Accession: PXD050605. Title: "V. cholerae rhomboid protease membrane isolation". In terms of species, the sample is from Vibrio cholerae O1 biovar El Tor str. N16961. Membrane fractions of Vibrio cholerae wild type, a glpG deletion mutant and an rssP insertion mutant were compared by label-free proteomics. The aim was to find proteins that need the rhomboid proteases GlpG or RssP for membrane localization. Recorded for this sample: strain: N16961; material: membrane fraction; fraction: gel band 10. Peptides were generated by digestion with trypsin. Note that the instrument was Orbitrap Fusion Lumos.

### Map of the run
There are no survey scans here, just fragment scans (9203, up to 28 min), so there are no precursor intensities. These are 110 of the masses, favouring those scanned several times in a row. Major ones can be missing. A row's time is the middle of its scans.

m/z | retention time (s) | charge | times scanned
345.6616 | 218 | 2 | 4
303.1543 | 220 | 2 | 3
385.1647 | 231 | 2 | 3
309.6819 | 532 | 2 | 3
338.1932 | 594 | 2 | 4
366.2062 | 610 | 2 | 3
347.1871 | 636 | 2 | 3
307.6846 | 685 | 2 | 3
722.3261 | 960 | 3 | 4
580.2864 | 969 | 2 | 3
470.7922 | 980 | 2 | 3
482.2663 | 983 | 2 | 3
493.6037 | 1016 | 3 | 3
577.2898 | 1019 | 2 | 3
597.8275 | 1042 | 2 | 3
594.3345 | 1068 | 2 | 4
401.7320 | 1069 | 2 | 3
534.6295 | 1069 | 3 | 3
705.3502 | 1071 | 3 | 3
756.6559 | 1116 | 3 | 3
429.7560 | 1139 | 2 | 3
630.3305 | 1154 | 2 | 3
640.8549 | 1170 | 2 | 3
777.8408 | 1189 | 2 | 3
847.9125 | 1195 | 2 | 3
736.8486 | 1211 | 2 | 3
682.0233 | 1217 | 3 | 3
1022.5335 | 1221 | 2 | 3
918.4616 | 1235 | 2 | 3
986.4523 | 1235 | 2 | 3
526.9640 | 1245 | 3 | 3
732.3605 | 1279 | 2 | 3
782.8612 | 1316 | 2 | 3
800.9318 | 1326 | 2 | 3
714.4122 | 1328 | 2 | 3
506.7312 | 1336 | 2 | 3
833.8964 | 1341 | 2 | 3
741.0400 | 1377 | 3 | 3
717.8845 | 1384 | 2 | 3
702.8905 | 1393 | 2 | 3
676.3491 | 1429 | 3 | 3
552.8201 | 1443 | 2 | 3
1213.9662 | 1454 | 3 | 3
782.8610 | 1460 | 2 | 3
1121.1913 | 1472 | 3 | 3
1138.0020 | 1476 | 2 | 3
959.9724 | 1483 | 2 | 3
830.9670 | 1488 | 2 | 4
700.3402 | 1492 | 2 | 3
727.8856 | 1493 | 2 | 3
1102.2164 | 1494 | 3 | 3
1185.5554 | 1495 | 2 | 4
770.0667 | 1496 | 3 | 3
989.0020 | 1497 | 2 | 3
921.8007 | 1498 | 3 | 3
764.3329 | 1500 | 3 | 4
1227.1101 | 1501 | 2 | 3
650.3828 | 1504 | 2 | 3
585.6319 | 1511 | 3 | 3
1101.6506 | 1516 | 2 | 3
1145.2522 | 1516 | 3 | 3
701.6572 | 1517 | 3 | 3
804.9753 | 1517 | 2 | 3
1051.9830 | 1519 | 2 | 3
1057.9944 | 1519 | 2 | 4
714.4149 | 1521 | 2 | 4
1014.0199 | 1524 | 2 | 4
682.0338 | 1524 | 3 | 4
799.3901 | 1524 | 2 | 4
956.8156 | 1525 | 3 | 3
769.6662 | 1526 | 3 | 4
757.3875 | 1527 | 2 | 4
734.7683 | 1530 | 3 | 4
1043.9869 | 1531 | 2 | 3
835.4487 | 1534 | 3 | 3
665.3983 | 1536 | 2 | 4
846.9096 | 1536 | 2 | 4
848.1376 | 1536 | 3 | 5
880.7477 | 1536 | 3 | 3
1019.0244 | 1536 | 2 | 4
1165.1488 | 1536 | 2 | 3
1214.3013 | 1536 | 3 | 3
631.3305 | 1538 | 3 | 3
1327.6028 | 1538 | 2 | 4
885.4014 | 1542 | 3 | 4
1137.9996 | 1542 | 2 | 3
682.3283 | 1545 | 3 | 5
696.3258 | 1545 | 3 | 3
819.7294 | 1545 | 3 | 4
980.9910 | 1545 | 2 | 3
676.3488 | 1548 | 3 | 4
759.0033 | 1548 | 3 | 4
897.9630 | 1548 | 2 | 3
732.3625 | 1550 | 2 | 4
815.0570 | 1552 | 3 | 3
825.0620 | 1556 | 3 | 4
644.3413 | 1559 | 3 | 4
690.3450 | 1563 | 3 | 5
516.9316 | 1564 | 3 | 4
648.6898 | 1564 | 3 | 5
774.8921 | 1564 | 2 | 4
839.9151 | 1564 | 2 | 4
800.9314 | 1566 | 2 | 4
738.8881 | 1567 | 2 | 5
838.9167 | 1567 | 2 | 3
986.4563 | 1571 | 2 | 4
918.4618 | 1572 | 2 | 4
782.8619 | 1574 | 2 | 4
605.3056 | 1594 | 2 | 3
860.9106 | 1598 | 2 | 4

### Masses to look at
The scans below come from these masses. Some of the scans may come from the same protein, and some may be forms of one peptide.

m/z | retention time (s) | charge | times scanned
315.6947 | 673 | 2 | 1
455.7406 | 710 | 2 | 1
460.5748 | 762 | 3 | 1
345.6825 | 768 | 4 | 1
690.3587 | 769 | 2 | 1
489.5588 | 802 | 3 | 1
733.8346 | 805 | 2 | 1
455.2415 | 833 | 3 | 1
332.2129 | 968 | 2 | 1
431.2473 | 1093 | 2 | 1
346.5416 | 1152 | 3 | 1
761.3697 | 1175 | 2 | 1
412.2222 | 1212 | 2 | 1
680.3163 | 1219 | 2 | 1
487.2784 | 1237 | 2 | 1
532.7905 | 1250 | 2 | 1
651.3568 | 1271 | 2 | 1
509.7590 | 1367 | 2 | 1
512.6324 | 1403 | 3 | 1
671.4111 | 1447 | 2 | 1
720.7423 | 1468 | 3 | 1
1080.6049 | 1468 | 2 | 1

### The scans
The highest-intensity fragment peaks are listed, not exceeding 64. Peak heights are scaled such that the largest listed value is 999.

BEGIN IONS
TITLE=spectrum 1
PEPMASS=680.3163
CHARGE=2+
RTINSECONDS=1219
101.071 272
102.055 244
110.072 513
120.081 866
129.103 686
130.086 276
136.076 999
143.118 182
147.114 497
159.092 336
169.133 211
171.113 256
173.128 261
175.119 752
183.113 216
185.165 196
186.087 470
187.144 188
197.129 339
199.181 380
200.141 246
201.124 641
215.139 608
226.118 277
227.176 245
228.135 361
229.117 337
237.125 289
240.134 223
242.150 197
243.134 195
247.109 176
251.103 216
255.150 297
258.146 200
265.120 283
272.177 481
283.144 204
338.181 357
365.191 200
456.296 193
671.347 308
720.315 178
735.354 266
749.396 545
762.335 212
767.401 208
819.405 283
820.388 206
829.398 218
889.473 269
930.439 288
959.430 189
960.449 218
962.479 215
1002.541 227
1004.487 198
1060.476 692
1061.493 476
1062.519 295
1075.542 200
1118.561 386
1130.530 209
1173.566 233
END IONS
Candidate: WLTYNTQDYR
P(correct): 90%
From: Hemolysin (hlyA, P09545)
Matched peaks: 101.071 imm(Q) | 136.076 imm(Y) | 159.092 imm(W) | 175.119 y1 | 272.177 a2 | 338.181 y2 | 762.335 b6-17 | 959.430 y7 | 1060.476 y8 | 1173.566 y9

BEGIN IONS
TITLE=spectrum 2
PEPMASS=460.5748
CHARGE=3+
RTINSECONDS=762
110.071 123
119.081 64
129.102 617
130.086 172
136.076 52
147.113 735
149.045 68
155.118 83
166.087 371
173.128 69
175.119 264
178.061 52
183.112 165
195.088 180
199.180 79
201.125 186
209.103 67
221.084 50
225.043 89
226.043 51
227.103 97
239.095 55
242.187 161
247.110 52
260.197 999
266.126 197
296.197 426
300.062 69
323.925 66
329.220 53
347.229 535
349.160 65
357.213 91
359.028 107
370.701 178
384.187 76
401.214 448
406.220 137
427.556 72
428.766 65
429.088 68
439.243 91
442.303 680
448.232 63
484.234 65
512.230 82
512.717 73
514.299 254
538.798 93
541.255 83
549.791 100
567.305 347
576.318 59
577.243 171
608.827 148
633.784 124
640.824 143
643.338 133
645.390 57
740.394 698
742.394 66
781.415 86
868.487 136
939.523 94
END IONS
Candidate: VM[Oxidation]GHAKPELPER
P(correct): 99%
From: UPF0250 protein VC_0945 (VC_0945, Q9KTF7)
Matched peaks: 110.071 imm(H) | 175.119 y1 | 183.112 b2-64 | 247.110 b2 | 266.126 GHA internal | 370.701 y6(2+) | 384.187 y3-17 | 401.214 y3 | 439.243 precursor-64(3+) | 448.232 b5-64 | 484.234 a5 | 512.230 b5 | 514.299 y4 | 538.798 y9(2+) | 567.305 y10(2+) | 608.827 y11-64(2+) | 640.824 y11(2+) | 643.338 y5 | 740.394 y6 | 868.487 y7 | 939.523 y8

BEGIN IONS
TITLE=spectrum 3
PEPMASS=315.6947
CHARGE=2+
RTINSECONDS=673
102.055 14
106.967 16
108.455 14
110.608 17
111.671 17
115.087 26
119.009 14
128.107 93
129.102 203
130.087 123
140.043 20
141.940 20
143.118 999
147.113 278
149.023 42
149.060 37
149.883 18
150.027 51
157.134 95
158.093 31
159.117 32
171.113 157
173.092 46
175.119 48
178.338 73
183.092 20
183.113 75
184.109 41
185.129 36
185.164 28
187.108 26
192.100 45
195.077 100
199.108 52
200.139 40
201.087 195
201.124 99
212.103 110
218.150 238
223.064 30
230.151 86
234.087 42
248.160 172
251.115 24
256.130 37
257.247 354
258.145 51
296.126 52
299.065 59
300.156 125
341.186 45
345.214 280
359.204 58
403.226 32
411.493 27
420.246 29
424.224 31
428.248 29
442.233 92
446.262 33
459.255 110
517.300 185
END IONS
Candidate: unidentified

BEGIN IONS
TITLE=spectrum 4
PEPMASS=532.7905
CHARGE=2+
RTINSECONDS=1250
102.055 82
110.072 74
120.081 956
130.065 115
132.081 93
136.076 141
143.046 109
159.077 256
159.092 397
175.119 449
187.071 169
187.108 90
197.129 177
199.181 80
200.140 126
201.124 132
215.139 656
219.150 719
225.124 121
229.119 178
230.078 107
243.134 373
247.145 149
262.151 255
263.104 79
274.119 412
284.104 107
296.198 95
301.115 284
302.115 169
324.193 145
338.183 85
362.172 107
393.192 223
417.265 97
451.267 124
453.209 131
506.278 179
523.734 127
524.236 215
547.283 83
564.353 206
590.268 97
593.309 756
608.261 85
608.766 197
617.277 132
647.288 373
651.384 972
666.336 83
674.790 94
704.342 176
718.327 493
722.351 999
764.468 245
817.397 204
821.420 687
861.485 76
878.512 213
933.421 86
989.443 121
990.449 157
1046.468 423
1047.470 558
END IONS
Candidate: DANISLIYR
P(correct): 99%
From: Hemolysin (hlyA, P09545)
Matched peaks: 136.076 imm(Y) | 159.077 a2 | 175.119 y1 | 187.071 b2 | 301.115 b3 | 338.183 y2 | 451.267 y3 | 564.353 y4 | 651.384 y5 | 764.468 y6 | 861.485 y7-17 | 878.512 y7
Likely also present: VFDWGGDVAGHYDR, 3+, precursor 531.91. Ions: 247.145 b2 | 362.172 b3 | 453.209 y3 | 590.268 y4 | 647.288 y5 | 718.327 y6 | 817.397 y7 | 989.443 y9 | 1046.468 y10

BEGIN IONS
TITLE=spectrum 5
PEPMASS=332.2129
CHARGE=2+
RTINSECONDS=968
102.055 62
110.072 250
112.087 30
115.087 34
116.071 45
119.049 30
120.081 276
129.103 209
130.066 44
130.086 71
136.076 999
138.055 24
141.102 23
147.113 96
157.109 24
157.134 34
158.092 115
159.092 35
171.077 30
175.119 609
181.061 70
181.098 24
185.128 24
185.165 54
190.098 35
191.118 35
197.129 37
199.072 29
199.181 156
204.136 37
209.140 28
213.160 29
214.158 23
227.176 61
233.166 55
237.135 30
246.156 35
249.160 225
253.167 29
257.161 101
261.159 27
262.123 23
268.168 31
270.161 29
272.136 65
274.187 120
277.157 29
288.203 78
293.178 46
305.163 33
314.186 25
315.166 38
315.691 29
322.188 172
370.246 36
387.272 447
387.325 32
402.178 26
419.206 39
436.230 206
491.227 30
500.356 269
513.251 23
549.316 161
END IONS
Candidate: unidentified

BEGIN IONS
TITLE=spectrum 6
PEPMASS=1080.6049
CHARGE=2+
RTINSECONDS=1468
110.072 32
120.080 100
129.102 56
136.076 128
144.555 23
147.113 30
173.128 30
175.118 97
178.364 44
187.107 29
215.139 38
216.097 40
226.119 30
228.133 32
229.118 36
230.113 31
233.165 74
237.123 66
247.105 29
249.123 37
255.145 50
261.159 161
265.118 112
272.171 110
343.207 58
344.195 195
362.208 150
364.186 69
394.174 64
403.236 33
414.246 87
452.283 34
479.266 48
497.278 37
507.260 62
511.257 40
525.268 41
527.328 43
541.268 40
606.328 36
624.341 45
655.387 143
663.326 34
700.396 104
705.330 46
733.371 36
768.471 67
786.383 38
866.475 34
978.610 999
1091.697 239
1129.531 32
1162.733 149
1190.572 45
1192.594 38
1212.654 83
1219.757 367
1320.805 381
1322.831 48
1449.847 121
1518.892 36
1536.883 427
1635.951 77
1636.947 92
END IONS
Candidate: LFTYVSETGALPILGAIAAPR
P(correct): 99%
From: Ferritin (VC_0078, Q9KVR1)
Matched peaks: 120.080 imm(F) | 136.076 imm(Y) | 175.118 y1 | 187.107 VS internal | 230.113 TGA internal | 233.165 a2 | 237.123 TY-28 internal | 249.123 FT internal | 255.145 y2-17 | 261.159 b2 | 265.118 TY internal | 272.171 y2 | 343.207 y3 | 344.195 b3-18 | 362.208 b3 | 364.186 TYV internal | 414.246 y4 | 497.278 a4 | 507.260 b4-18 | 511.257 FTYV internal | 525.268 b4 | 527.328 y5 | 606.328 b5-18 | 624.341 b5 | 655.387 y7 | 768.471 y8 | 978.610 y10 | 1091.697 y11 | 1162.733 y12 | 1219.757 y13 | 1320.805 y14 | 1449.847 y15 | 1518.892 y16-18 | 1536.883 y16 | 1635.951 y17 | 1636.947 y17+i

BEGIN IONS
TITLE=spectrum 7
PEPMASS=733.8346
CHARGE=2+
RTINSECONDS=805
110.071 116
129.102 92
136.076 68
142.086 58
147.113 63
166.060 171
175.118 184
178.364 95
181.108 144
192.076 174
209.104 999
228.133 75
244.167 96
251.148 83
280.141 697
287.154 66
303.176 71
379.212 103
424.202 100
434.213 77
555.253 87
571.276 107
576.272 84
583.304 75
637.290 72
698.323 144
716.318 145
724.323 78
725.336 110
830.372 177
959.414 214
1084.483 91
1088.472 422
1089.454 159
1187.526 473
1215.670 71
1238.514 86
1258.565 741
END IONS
Candidate: AHAVEEMQHMQR
P(correct): 99%
From: Ferritin (VC_0078, Q9KVR1)
Matched peaks: 110.071 imm(H) | 175.118 y1 | 181.108 a2 | 209.104 b2 | 280.141 b3 | 303.176 y2 | 379.212 b4 | 434.213 y3 | 571.276 y4 | 637.290 b6 | 698.323 y11(2+) | 830.372 y6 | 959.414 y7 | 1088.472 y8 | 1187.526 y9 | 1258.565 y10

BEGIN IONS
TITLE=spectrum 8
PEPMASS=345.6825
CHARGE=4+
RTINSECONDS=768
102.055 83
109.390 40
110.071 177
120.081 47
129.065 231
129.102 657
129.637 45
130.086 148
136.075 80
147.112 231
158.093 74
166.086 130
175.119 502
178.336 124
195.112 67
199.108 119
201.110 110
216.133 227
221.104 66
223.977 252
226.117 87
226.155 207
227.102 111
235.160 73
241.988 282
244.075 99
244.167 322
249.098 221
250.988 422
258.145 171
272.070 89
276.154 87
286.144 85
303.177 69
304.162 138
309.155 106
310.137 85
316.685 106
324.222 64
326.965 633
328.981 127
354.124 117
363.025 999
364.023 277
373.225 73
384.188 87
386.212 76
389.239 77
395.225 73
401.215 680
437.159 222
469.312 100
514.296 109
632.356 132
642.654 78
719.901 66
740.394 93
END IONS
The same neutral mass as scan 2, in a different charge state and at about the same time. The peaks in common include scan 2's y1, y3, y4 and y6.
Candidate: VM[Oxidation]GHAKPELPER
P(correct): 99%
From: UPF0250 protein VC_0945 (VC_0945, Q9KTF7)
Matched peaks: 102.055 imm(E) | 110.071 imm(H) | 158.093 y1-17 | 175.119 y1 | 201.110 y3(2+) | 304.162 y2 | 384.188 y3-17 | 401.215 y3 | 514.296 y4 | 740.394 y6

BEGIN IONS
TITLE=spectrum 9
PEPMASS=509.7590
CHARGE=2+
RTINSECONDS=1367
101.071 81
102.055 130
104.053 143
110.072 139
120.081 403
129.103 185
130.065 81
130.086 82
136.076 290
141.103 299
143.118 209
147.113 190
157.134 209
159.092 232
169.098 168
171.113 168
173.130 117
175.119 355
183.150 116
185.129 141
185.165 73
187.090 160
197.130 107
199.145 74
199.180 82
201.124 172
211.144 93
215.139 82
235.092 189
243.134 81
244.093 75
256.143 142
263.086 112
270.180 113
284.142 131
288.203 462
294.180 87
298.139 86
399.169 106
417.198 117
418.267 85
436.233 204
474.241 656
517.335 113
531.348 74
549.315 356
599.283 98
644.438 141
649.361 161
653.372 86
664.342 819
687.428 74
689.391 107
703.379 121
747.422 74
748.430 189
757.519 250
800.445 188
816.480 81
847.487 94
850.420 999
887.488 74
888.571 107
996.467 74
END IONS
Candidate: APWDLFNR
P(correct): 99%
From: Chaperone protein HtpG (htpG, P22359)
Matched peaks: 120.081 imm(F) | 141.103 a2 | 159.092 imm(W) | 169.098 b2 | 175.119 y1 | 256.143 PW-28 internal | 284.142 PW internal | 399.169 PWD internal | 417.198 y6-17(2+) | 436.233 y3 | 474.241 y7(2+) | 549.315 y4 | 664.342 y5 | 850.420 y6
Likely also present: ADQVNALEAVVIASK, 3+, precursor 509.95. Ions: 147.113 y1 | 418.267 y4 | 517.335 y5 | 599.283 b6 | 816.480 y8

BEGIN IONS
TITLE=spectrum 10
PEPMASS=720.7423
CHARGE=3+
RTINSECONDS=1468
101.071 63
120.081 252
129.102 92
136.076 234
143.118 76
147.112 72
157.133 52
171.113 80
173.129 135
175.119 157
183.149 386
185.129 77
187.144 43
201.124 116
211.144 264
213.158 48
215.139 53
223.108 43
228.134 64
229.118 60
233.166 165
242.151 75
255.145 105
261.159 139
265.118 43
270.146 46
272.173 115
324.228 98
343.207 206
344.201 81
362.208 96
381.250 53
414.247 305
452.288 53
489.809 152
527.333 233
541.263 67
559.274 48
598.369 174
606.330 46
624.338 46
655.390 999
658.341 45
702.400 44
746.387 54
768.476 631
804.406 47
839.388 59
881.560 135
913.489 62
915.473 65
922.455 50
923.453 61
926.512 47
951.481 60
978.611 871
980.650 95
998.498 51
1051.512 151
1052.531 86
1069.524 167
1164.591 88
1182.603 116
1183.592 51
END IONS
The same neutral mass as scan 6, in a different charge state and at about the same time. Recurring here: scan 6's y1, y2, y3, y4, y5, y7, y8 and y10.
Candidate: LFTYVSETGALPILGAIAAPR
P(correct): 99%
From: Ferritin (VC_0078, Q9KVR1)
Matched peaks: 120.081 imm(F) | 136.076 imm(Y) | 143.118 LG-28 internal | 157.133 AL-28 internal | 171.113 LG internal | 175.119 y1 | 183.149 LP-28 internal | 185.129 AL internal | 211.144 LP internal | 233.166 a2 | 242.151 GAL internal | 255.145 y2-17 | 261.159 b2 | 265.118 TY internal | 272.173 y2 | 324.228 LPI internal | 343.207 y3 | 344.201 b3-18 | 362.208 b3 | 381.250 PILG internal | 414.247 y4 | 452.288 PILGA internal | 489.809 y10(2+) | 527.333 y5 | 598.369 y6 | 606.330 b5-18 | 624.338 b5 | 655.390 y7 | 768.476 y8 | 881.560 y9 | 923.453 b8-18 | 978.611 y10 | 998.498 b9 | 1051.512 b10-18 | 1069.524 b10 | 1164.591 b11-18 | 1182.603 b11

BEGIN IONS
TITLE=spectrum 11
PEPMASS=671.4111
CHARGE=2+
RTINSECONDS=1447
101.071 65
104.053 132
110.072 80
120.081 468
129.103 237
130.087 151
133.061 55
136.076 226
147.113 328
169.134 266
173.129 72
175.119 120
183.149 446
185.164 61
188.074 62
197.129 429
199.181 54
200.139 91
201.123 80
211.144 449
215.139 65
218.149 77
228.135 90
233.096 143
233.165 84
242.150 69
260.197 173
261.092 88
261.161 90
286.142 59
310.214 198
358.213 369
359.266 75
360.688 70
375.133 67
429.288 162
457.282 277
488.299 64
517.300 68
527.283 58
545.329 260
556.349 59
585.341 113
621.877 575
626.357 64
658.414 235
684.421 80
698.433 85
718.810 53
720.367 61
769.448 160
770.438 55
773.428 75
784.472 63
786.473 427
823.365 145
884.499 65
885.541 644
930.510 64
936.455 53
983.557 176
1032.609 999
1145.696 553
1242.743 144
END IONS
Candidate: VPLFVQIGEVIK
P(correct): 99%
From: Elongation factor P (efp, Q9KNS1)
Matched peaks: 101.071 imm(Q) | 120.081 imm(F) | 129.103 y1-18 | 130.087 y1-17 | 147.113 y1 | 169.134 a2 | 183.149 PL-28 internal | 197.129 b2 | 200.139 VQ-28 internal | 211.144 PL internal | 228.135 VQ internal | 233.165 LF-28 internal | 242.150 QI internal | 260.197 y2 | 261.161 LF internal | 286.142 GEV internal | 310.214 b3 | 358.213 PLF internal | 359.266 y3 | 429.288 a4 | 457.282 b4 | 545.329 y5 | 556.349 b5 | 585.341 PLFVQ internal | 621.877 y11(2+) | 658.414 y6 | 769.448 y7-17 | 786.473 y7 | 885.541 y8 | 983.557 b9 | 1032.609 y9 | 1145.696 y10 | 1242.743 y11

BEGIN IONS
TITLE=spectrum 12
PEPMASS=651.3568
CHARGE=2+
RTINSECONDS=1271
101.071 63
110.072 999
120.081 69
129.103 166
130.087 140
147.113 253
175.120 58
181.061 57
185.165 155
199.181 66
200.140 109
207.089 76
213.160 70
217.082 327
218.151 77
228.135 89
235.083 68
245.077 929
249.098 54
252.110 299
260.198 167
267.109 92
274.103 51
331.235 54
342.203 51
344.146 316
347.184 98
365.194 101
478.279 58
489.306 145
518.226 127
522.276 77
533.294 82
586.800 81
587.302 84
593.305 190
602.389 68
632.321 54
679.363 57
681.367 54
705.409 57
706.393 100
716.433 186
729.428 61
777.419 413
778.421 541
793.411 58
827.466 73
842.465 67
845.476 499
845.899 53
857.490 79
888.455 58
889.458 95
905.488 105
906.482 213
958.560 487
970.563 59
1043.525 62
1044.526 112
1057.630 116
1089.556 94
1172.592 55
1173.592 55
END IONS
Candidate: DEVIENLGTIAK
P(correct): 90%
From: Chaperone protein HtpG (htpG, P22359)
Matched peaks: 129.103 y1-18 | 130.087 y1-17 | 147.113 y1 | 200.140 y2-18 | 217.082 a2 | 218.151 y2 | 245.077 b2 | 331.235 y3 | 342.203 EVI internal | 344.146 b3 | 489.306 y5 | 602.389 y6 | 716.433 y7 | 827.466 y8-18 | 845.476 y8 | 958.560 y9 | 1057.630 y10

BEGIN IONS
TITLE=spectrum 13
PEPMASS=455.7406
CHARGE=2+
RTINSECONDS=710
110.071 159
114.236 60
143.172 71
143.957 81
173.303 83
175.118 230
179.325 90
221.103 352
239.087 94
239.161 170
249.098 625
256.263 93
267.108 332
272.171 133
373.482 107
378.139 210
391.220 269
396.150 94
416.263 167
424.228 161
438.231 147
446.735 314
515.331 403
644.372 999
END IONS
Candidate: EHEVQIR
P(correct): 99%
From: Ribosome-binding factor A (rbfA, Q9KU79)
Matched peaks: 110.071 imm(H) | 175.118 y1 | 249.098 b2-18 | 267.108 b2 | 378.139 b3-18 | 391.220 y6(2+) | 396.150 b3 | 416.263 y3 | 446.735 precursor-18(2+) | 515.331 y4 | 644.372 y5

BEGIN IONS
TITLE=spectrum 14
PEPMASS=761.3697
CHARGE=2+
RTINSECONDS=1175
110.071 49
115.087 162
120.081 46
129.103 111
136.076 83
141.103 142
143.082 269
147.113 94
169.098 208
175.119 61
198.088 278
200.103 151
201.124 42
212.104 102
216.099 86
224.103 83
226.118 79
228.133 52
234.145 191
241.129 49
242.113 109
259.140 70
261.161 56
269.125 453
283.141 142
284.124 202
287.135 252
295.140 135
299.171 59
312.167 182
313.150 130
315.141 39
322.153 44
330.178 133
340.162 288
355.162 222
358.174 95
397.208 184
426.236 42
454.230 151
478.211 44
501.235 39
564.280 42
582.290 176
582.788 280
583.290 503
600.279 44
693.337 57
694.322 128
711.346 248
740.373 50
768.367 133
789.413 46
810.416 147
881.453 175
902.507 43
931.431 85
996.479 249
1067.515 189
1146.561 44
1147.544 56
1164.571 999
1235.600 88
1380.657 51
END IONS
Candidate: AAGSAPADAVQWYSK
P(correct): 99%
From: Chaperone protein HtpG (htpG, P22359)
Matched peaks: 115.087 a2 | 129.103 y1-18 | 136.076 imm(Y) | 141.103 AP-28 internal | 143.082 b2 | 147.113 y1 | 169.098 AP internal | 198.088 AGS-18 internal | 200.103 b3 | 216.099 AGS internal | 228.133 VQ internal | 234.145 y2 | 259.140 a4 | 269.125 b4-18 | 284.124 PAD internal | 287.135 b4 | 299.171 AVQ internal | 313.150 GSAP internal | 330.178 a5 | 340.162 b5-18 | 355.162 APAD internal | 358.174 b5 | 397.208 y3 | 454.230 PADAV internal | 478.211 QWY internal | 582.290 PADAVQ internal | 582.788 y10(2+) | 583.290 y4 | 693.337 y5-18 | 694.322 b9-18 | 711.346 y5 | 810.416 y6 | 881.453 y7 | 996.479 y8 | 1067.515 y9 | 1146.561 y10-18 | 1147.544 y10-17 | 1164.571 y10 | 1235.600 y11

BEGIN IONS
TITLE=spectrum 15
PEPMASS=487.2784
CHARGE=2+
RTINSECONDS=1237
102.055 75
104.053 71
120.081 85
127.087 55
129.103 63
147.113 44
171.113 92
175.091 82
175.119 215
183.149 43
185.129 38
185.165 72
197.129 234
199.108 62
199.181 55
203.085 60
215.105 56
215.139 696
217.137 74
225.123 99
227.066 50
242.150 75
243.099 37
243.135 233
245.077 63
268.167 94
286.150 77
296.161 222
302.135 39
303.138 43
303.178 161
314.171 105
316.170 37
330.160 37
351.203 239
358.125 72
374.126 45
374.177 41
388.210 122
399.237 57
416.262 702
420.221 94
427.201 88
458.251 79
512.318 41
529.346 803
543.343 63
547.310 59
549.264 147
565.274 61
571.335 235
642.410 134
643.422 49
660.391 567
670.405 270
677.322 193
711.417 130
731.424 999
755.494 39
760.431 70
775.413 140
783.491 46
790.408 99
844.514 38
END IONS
Candidate: ELAMILQR
P(correct): 99%
From: Ribosome-binding factor A (rbfA, Q9KU79)
Matched peaks: 102.055 a1 | 104.053 imm(M) | 175.091 AM-28 internal | 175.119 y1 | 185.129 LA internal | 203.085 AM internal | 215.139 a2 | 225.123 b2-18 | 242.150 LQ internal | 243.135 b2 | 286.150 y2-17 | 296.161 b3-18 | 303.178 y2 | 314.171 b3 | 316.170 LAM internal | 399.237 y3-17 | 416.262 y3 | 427.201 b4-18 | 512.318 y4-17 | 529.346 y4 | 660.391 y5 | 731.424 y6 | 844.514 y7

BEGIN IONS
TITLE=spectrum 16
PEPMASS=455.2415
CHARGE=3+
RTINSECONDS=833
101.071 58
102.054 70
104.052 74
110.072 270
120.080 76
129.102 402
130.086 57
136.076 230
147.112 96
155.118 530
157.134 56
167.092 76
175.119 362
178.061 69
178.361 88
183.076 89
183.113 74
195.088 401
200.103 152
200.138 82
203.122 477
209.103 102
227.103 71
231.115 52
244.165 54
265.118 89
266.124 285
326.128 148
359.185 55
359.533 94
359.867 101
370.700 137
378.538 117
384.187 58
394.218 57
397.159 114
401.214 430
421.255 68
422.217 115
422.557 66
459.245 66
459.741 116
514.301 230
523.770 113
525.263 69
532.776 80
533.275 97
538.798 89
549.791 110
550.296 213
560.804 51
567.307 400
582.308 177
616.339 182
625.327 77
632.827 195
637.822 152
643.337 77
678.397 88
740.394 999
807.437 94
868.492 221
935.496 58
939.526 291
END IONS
Relative to scan 8, this peptide measures about 16.00 Da lighter. The peaks in common include that scan's y1, y3, y4 and y6.
Candidate: VMGHAKPELPER
P(correct): 99%
From: UPF0250 protein VC_0945 (VC_0945, Q9KTF7)
Matched peaks: 102.054 imm(E) | 104.052 imm(M) | 110.072 imm(H) | 167.092 GH-28 internal | 175.119 y1 | 195.088 GH internal | 200.138 AK internal | 203.122 a2 | 209.103 HA internal | 227.103 PE internal | 231.115 b2 | 266.124 GHA internal | 326.128 MGH internal | 359.533 y9(3+) | 359.867 y9(3+)+i | 370.700 y6(2+) | 378.538 y10(3+) | 384.187 y3-17 | 394.218 GHAK internal | 401.214 y3 | 514.301 y4 | 538.798 y9(2+) | 567.307 y10(2+) | 625.327 y5-18 | 632.827 y11(2+) | 643.337 y5 | 740.394 y6 | 868.492 y7 | 939.526 y8

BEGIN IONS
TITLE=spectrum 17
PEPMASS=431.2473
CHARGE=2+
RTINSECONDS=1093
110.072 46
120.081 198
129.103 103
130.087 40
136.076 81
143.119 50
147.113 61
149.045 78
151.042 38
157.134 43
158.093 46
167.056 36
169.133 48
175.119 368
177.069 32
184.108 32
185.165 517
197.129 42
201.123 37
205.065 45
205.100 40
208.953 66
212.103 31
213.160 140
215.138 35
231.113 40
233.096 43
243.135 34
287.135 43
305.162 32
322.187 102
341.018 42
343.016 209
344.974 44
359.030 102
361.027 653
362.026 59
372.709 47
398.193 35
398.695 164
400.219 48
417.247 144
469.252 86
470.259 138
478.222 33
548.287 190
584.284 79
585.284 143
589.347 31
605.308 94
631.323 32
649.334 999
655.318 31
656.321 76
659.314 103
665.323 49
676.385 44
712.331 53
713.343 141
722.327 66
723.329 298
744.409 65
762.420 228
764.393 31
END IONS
Candidate: VLTMLER
P(correct): 99%
From: Chaperone protein HtpG (htpG, P22359)
Matched peaks: 158.093 y1-17 | 175.119 y1 | 185.165 a2 | 197.129 LT-18 internal | 205.100 TM-28 internal | 213.160 b2 | 215.138 LT internal | 233.096 TM internal | 243.135 LE internal | 287.135 y2-17 | 372.709 y6-18(2+) | 400.219 y3-17 | 417.247 y3 | 548.287 y4 | 631.323 y5-18 | 649.334 y5 | 744.409 y6-18 | 762.420 y6

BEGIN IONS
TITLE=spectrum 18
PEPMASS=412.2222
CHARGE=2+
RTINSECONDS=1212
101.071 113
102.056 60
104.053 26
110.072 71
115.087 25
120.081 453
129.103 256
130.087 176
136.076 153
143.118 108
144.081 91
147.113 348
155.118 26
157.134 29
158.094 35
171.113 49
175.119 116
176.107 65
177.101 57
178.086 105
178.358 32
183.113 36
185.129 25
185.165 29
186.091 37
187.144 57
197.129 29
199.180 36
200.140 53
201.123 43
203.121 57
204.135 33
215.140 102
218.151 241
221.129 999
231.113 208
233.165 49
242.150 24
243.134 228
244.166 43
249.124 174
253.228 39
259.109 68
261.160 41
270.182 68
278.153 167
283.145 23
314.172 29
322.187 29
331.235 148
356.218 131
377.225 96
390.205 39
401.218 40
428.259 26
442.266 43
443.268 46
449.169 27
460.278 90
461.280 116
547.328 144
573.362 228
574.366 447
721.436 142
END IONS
Candidate: EFGLVMK
P(correct): 75%
From: Chaperone protein HtpG (htpG, P22359), if the peptide is right
Matched peaks: 102.056 a1 | 104.053 imm(M) | 120.081 imm(F) | 129.103 y1-18 | 130.087 y1-17 | 147.113 y1 | 249.124 a2 | 259.109 b2-18 | 270.182 GLV internal | 278.153 y2 | 377.225 y3 | 547.328 y5

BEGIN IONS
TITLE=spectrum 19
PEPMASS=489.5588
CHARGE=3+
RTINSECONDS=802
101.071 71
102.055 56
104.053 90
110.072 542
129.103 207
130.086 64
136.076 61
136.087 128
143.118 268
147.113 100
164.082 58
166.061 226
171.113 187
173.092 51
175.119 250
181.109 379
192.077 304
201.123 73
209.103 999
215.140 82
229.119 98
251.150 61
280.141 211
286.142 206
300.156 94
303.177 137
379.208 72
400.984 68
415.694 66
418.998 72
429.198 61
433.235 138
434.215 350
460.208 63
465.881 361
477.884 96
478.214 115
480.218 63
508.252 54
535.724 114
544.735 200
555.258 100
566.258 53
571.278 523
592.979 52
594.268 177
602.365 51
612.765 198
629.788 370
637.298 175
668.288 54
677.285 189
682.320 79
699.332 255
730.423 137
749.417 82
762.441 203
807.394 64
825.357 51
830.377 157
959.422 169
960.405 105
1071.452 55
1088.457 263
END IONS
The same neutral mass as scan 7, at another charge and at about the same time. Shared peaks include that scan's b6, y1, y2, y3, y4, y6, y7 and y8.
Candidate: AHAVEEMQHMQR
P(correct): 99%
From: Ferritin (VC_0078, Q9KVR1)
Matched peaks: 101.071 imm(Q) | 102.055 imm(E) | 104.053 imm(M) | 110.072 imm(H) | 143.118 AV-28 internal | 171.113 AV internal | 175.119 y1 | 181.109 a2 | 201.123 VE-28 internal | 209.103 b2 | 229.119 VE internal | 280.141 b3 | 286.142 y4(2+) | 300.156 AVE internal | 303.177 y2 | 379.208 b4 | 415.694 y6(2+) | 429.198 AVEE internal | 434.215 y3 | 465.881 y11(3+) | 480.218 y7(2+) | 508.252 b5 | 535.724 y8-18(2+) | 544.735 y8(2+) | 571.278 y4 | 594.268 y9(2+) | 629.788 y10(2+) | 637.298 b6 | 699.332 y5 | 830.377 y6 | 959.422 y7 | 1088.457 y8

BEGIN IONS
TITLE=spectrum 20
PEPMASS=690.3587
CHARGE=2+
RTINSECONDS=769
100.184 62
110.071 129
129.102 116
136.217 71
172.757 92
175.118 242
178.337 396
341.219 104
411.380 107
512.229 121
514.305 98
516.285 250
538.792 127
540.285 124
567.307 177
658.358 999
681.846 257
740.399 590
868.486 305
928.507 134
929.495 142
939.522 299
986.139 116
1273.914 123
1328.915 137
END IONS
Same neutral mass as scan 2, in a different charge state and at about the same time. Shared peaks include that scan's b5, y1, y4, y6, y7, y8, y9(2+) and y10(2+).
Candidate: VM[Oxidation]GHAKPELPER
P(correct): 99%
From: UPF0250 protein VC_0945 (VC_0945, Q9KTF7)
Matched peaks: 110.071 imm(H) | 175.118 y1 | 512.229 b5 | 514.305 y4 | 538.792 y9(2+) | 567.307 y10(2+) | 658.358 precursor-64(2+) | 681.846 precursor-17(2+) | 740.399 y6 | 868.486 y7 | 939.522 y8

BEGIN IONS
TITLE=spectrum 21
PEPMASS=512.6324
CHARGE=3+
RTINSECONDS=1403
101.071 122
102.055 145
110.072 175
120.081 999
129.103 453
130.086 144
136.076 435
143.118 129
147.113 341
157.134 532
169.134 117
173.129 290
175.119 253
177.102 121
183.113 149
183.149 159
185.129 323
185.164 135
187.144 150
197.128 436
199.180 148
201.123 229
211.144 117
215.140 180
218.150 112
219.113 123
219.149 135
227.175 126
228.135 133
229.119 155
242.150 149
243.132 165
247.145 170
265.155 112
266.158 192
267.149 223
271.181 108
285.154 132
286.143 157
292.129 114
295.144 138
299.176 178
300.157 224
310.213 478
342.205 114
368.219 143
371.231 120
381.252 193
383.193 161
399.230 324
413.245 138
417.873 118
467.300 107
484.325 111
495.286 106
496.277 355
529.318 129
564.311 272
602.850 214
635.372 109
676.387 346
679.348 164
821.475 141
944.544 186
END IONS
Candidate: ALFFIDKDLAALAK
P(correct): 90%
From: Ferritin (VC_0078, Q9KVR1)
Matched peaks: 120.081 imm(F) | 129.103 y1-18 | 130.086 y1-17 | 147.113 y1 | 157.134 a2 | 185.129 b2 | 201.123 y2-17 | 218.150 y2 | 300.157 DLA internal | 529.318 y10(2+) | 602.850 y11(2+) | 676.387 y12(2+) | 944.544 y9

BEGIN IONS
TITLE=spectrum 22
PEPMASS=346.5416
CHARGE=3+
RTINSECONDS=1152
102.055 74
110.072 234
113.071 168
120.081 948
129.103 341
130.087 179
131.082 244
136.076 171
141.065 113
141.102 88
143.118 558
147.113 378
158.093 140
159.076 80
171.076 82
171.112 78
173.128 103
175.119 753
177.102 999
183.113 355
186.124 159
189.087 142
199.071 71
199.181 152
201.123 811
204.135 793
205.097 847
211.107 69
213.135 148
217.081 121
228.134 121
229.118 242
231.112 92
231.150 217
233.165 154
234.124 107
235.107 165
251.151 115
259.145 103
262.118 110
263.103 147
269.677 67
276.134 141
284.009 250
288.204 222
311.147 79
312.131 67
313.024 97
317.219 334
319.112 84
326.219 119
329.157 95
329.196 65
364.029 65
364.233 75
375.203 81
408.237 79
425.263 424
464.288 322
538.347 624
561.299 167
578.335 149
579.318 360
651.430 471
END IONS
Candidate: GTDIILHLR
P(correct): 99%
From: Chaperone protein HtpG (htpG, P22359)
Matched peaks: 110.072 imm(H) | 131.082 a2 | 141.065 b2-18 | 158.093 y1-17 | 159.076 b2 | 175.119 y1 | 213.135 y3(2+) | 269.677 y4(2+) | 288.204 y2 | 326.219 y5(2+) | 364.233 ILH internal | 408.237 y3-17 | 425.263 y3 | 538.347 y4 | 651.430 y5

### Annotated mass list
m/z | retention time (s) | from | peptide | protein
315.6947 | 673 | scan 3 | unknown | -
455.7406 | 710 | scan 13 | EHEVQIR | rbfA
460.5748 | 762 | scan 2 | VM[Oxidation]GHAKPELPER | VC_0945
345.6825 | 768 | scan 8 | VM[Oxidation]GHAKPELPER | VC_0945
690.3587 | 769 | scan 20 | VM[Oxidation]GHAKPELPER | VC_0945
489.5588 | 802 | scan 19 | AHAVEEMQHMQR | Ferritin (Q9KVR1)
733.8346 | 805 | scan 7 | AHAVEEMQHMQR | Ferritin (Q9KVR1)
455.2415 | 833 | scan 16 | VMGHAKPELPER | VC_0945
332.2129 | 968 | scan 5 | unknown | -
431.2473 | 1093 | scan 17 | VLTMLER | htpG
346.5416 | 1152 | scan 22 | GTDIILHLR | htpG
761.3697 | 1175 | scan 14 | AAGSAPADAVQWYSK | htpG
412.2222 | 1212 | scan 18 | EFGLVMK (uncertain) | htpG, if the peptide is right
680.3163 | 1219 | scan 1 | WLTYNTQDYR | hlyA
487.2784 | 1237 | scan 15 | ELAMILQR | rbfA
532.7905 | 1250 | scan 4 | DANISLIYR | hlyA
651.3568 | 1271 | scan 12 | DEVIENLGTIAK | htpG
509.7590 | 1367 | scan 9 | APWDLFNR | htpG
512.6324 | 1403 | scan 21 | ALFFIDKDLAALAK | Ferritin (Q9KVR1)
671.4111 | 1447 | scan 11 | VPLFVQIGEVIK | efp
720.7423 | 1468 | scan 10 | LFTYVSETGALPILGAIAAPR | Ferritin (Q9KVR1)
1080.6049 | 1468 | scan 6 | LFTYVSETGALPILGAIAAPR | Ferritin (Q9KVR1)

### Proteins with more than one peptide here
- Scans 1 and 4: 2 peptides of Hemolysin (hlyA, P09545). These scans cover residues 202-210 and 343-352 of its 741 residues.
- Scans 6, 7, 10, 19 and 21: 3 peptides of Ferritin (VC_0078, Q9KVR1). These scans cover residues 51-83 and 156-169 of its 181 residues.
- Scans 9, 12, 14, 17 and 22: 5 peptides of Chaperone protein HtpG (htpG, P22359). These scans cover residues 93-104, 148-162, 178-186, 292-299 and 364-370 of its 635 residues. Scan 18 may belong here too.
- Scans 13 and 15: 2 peptides of Ribosome-binding factor A (rbfA, Q9KU79). These scans cover residues 18-25 and 72-78 of its 132 residues.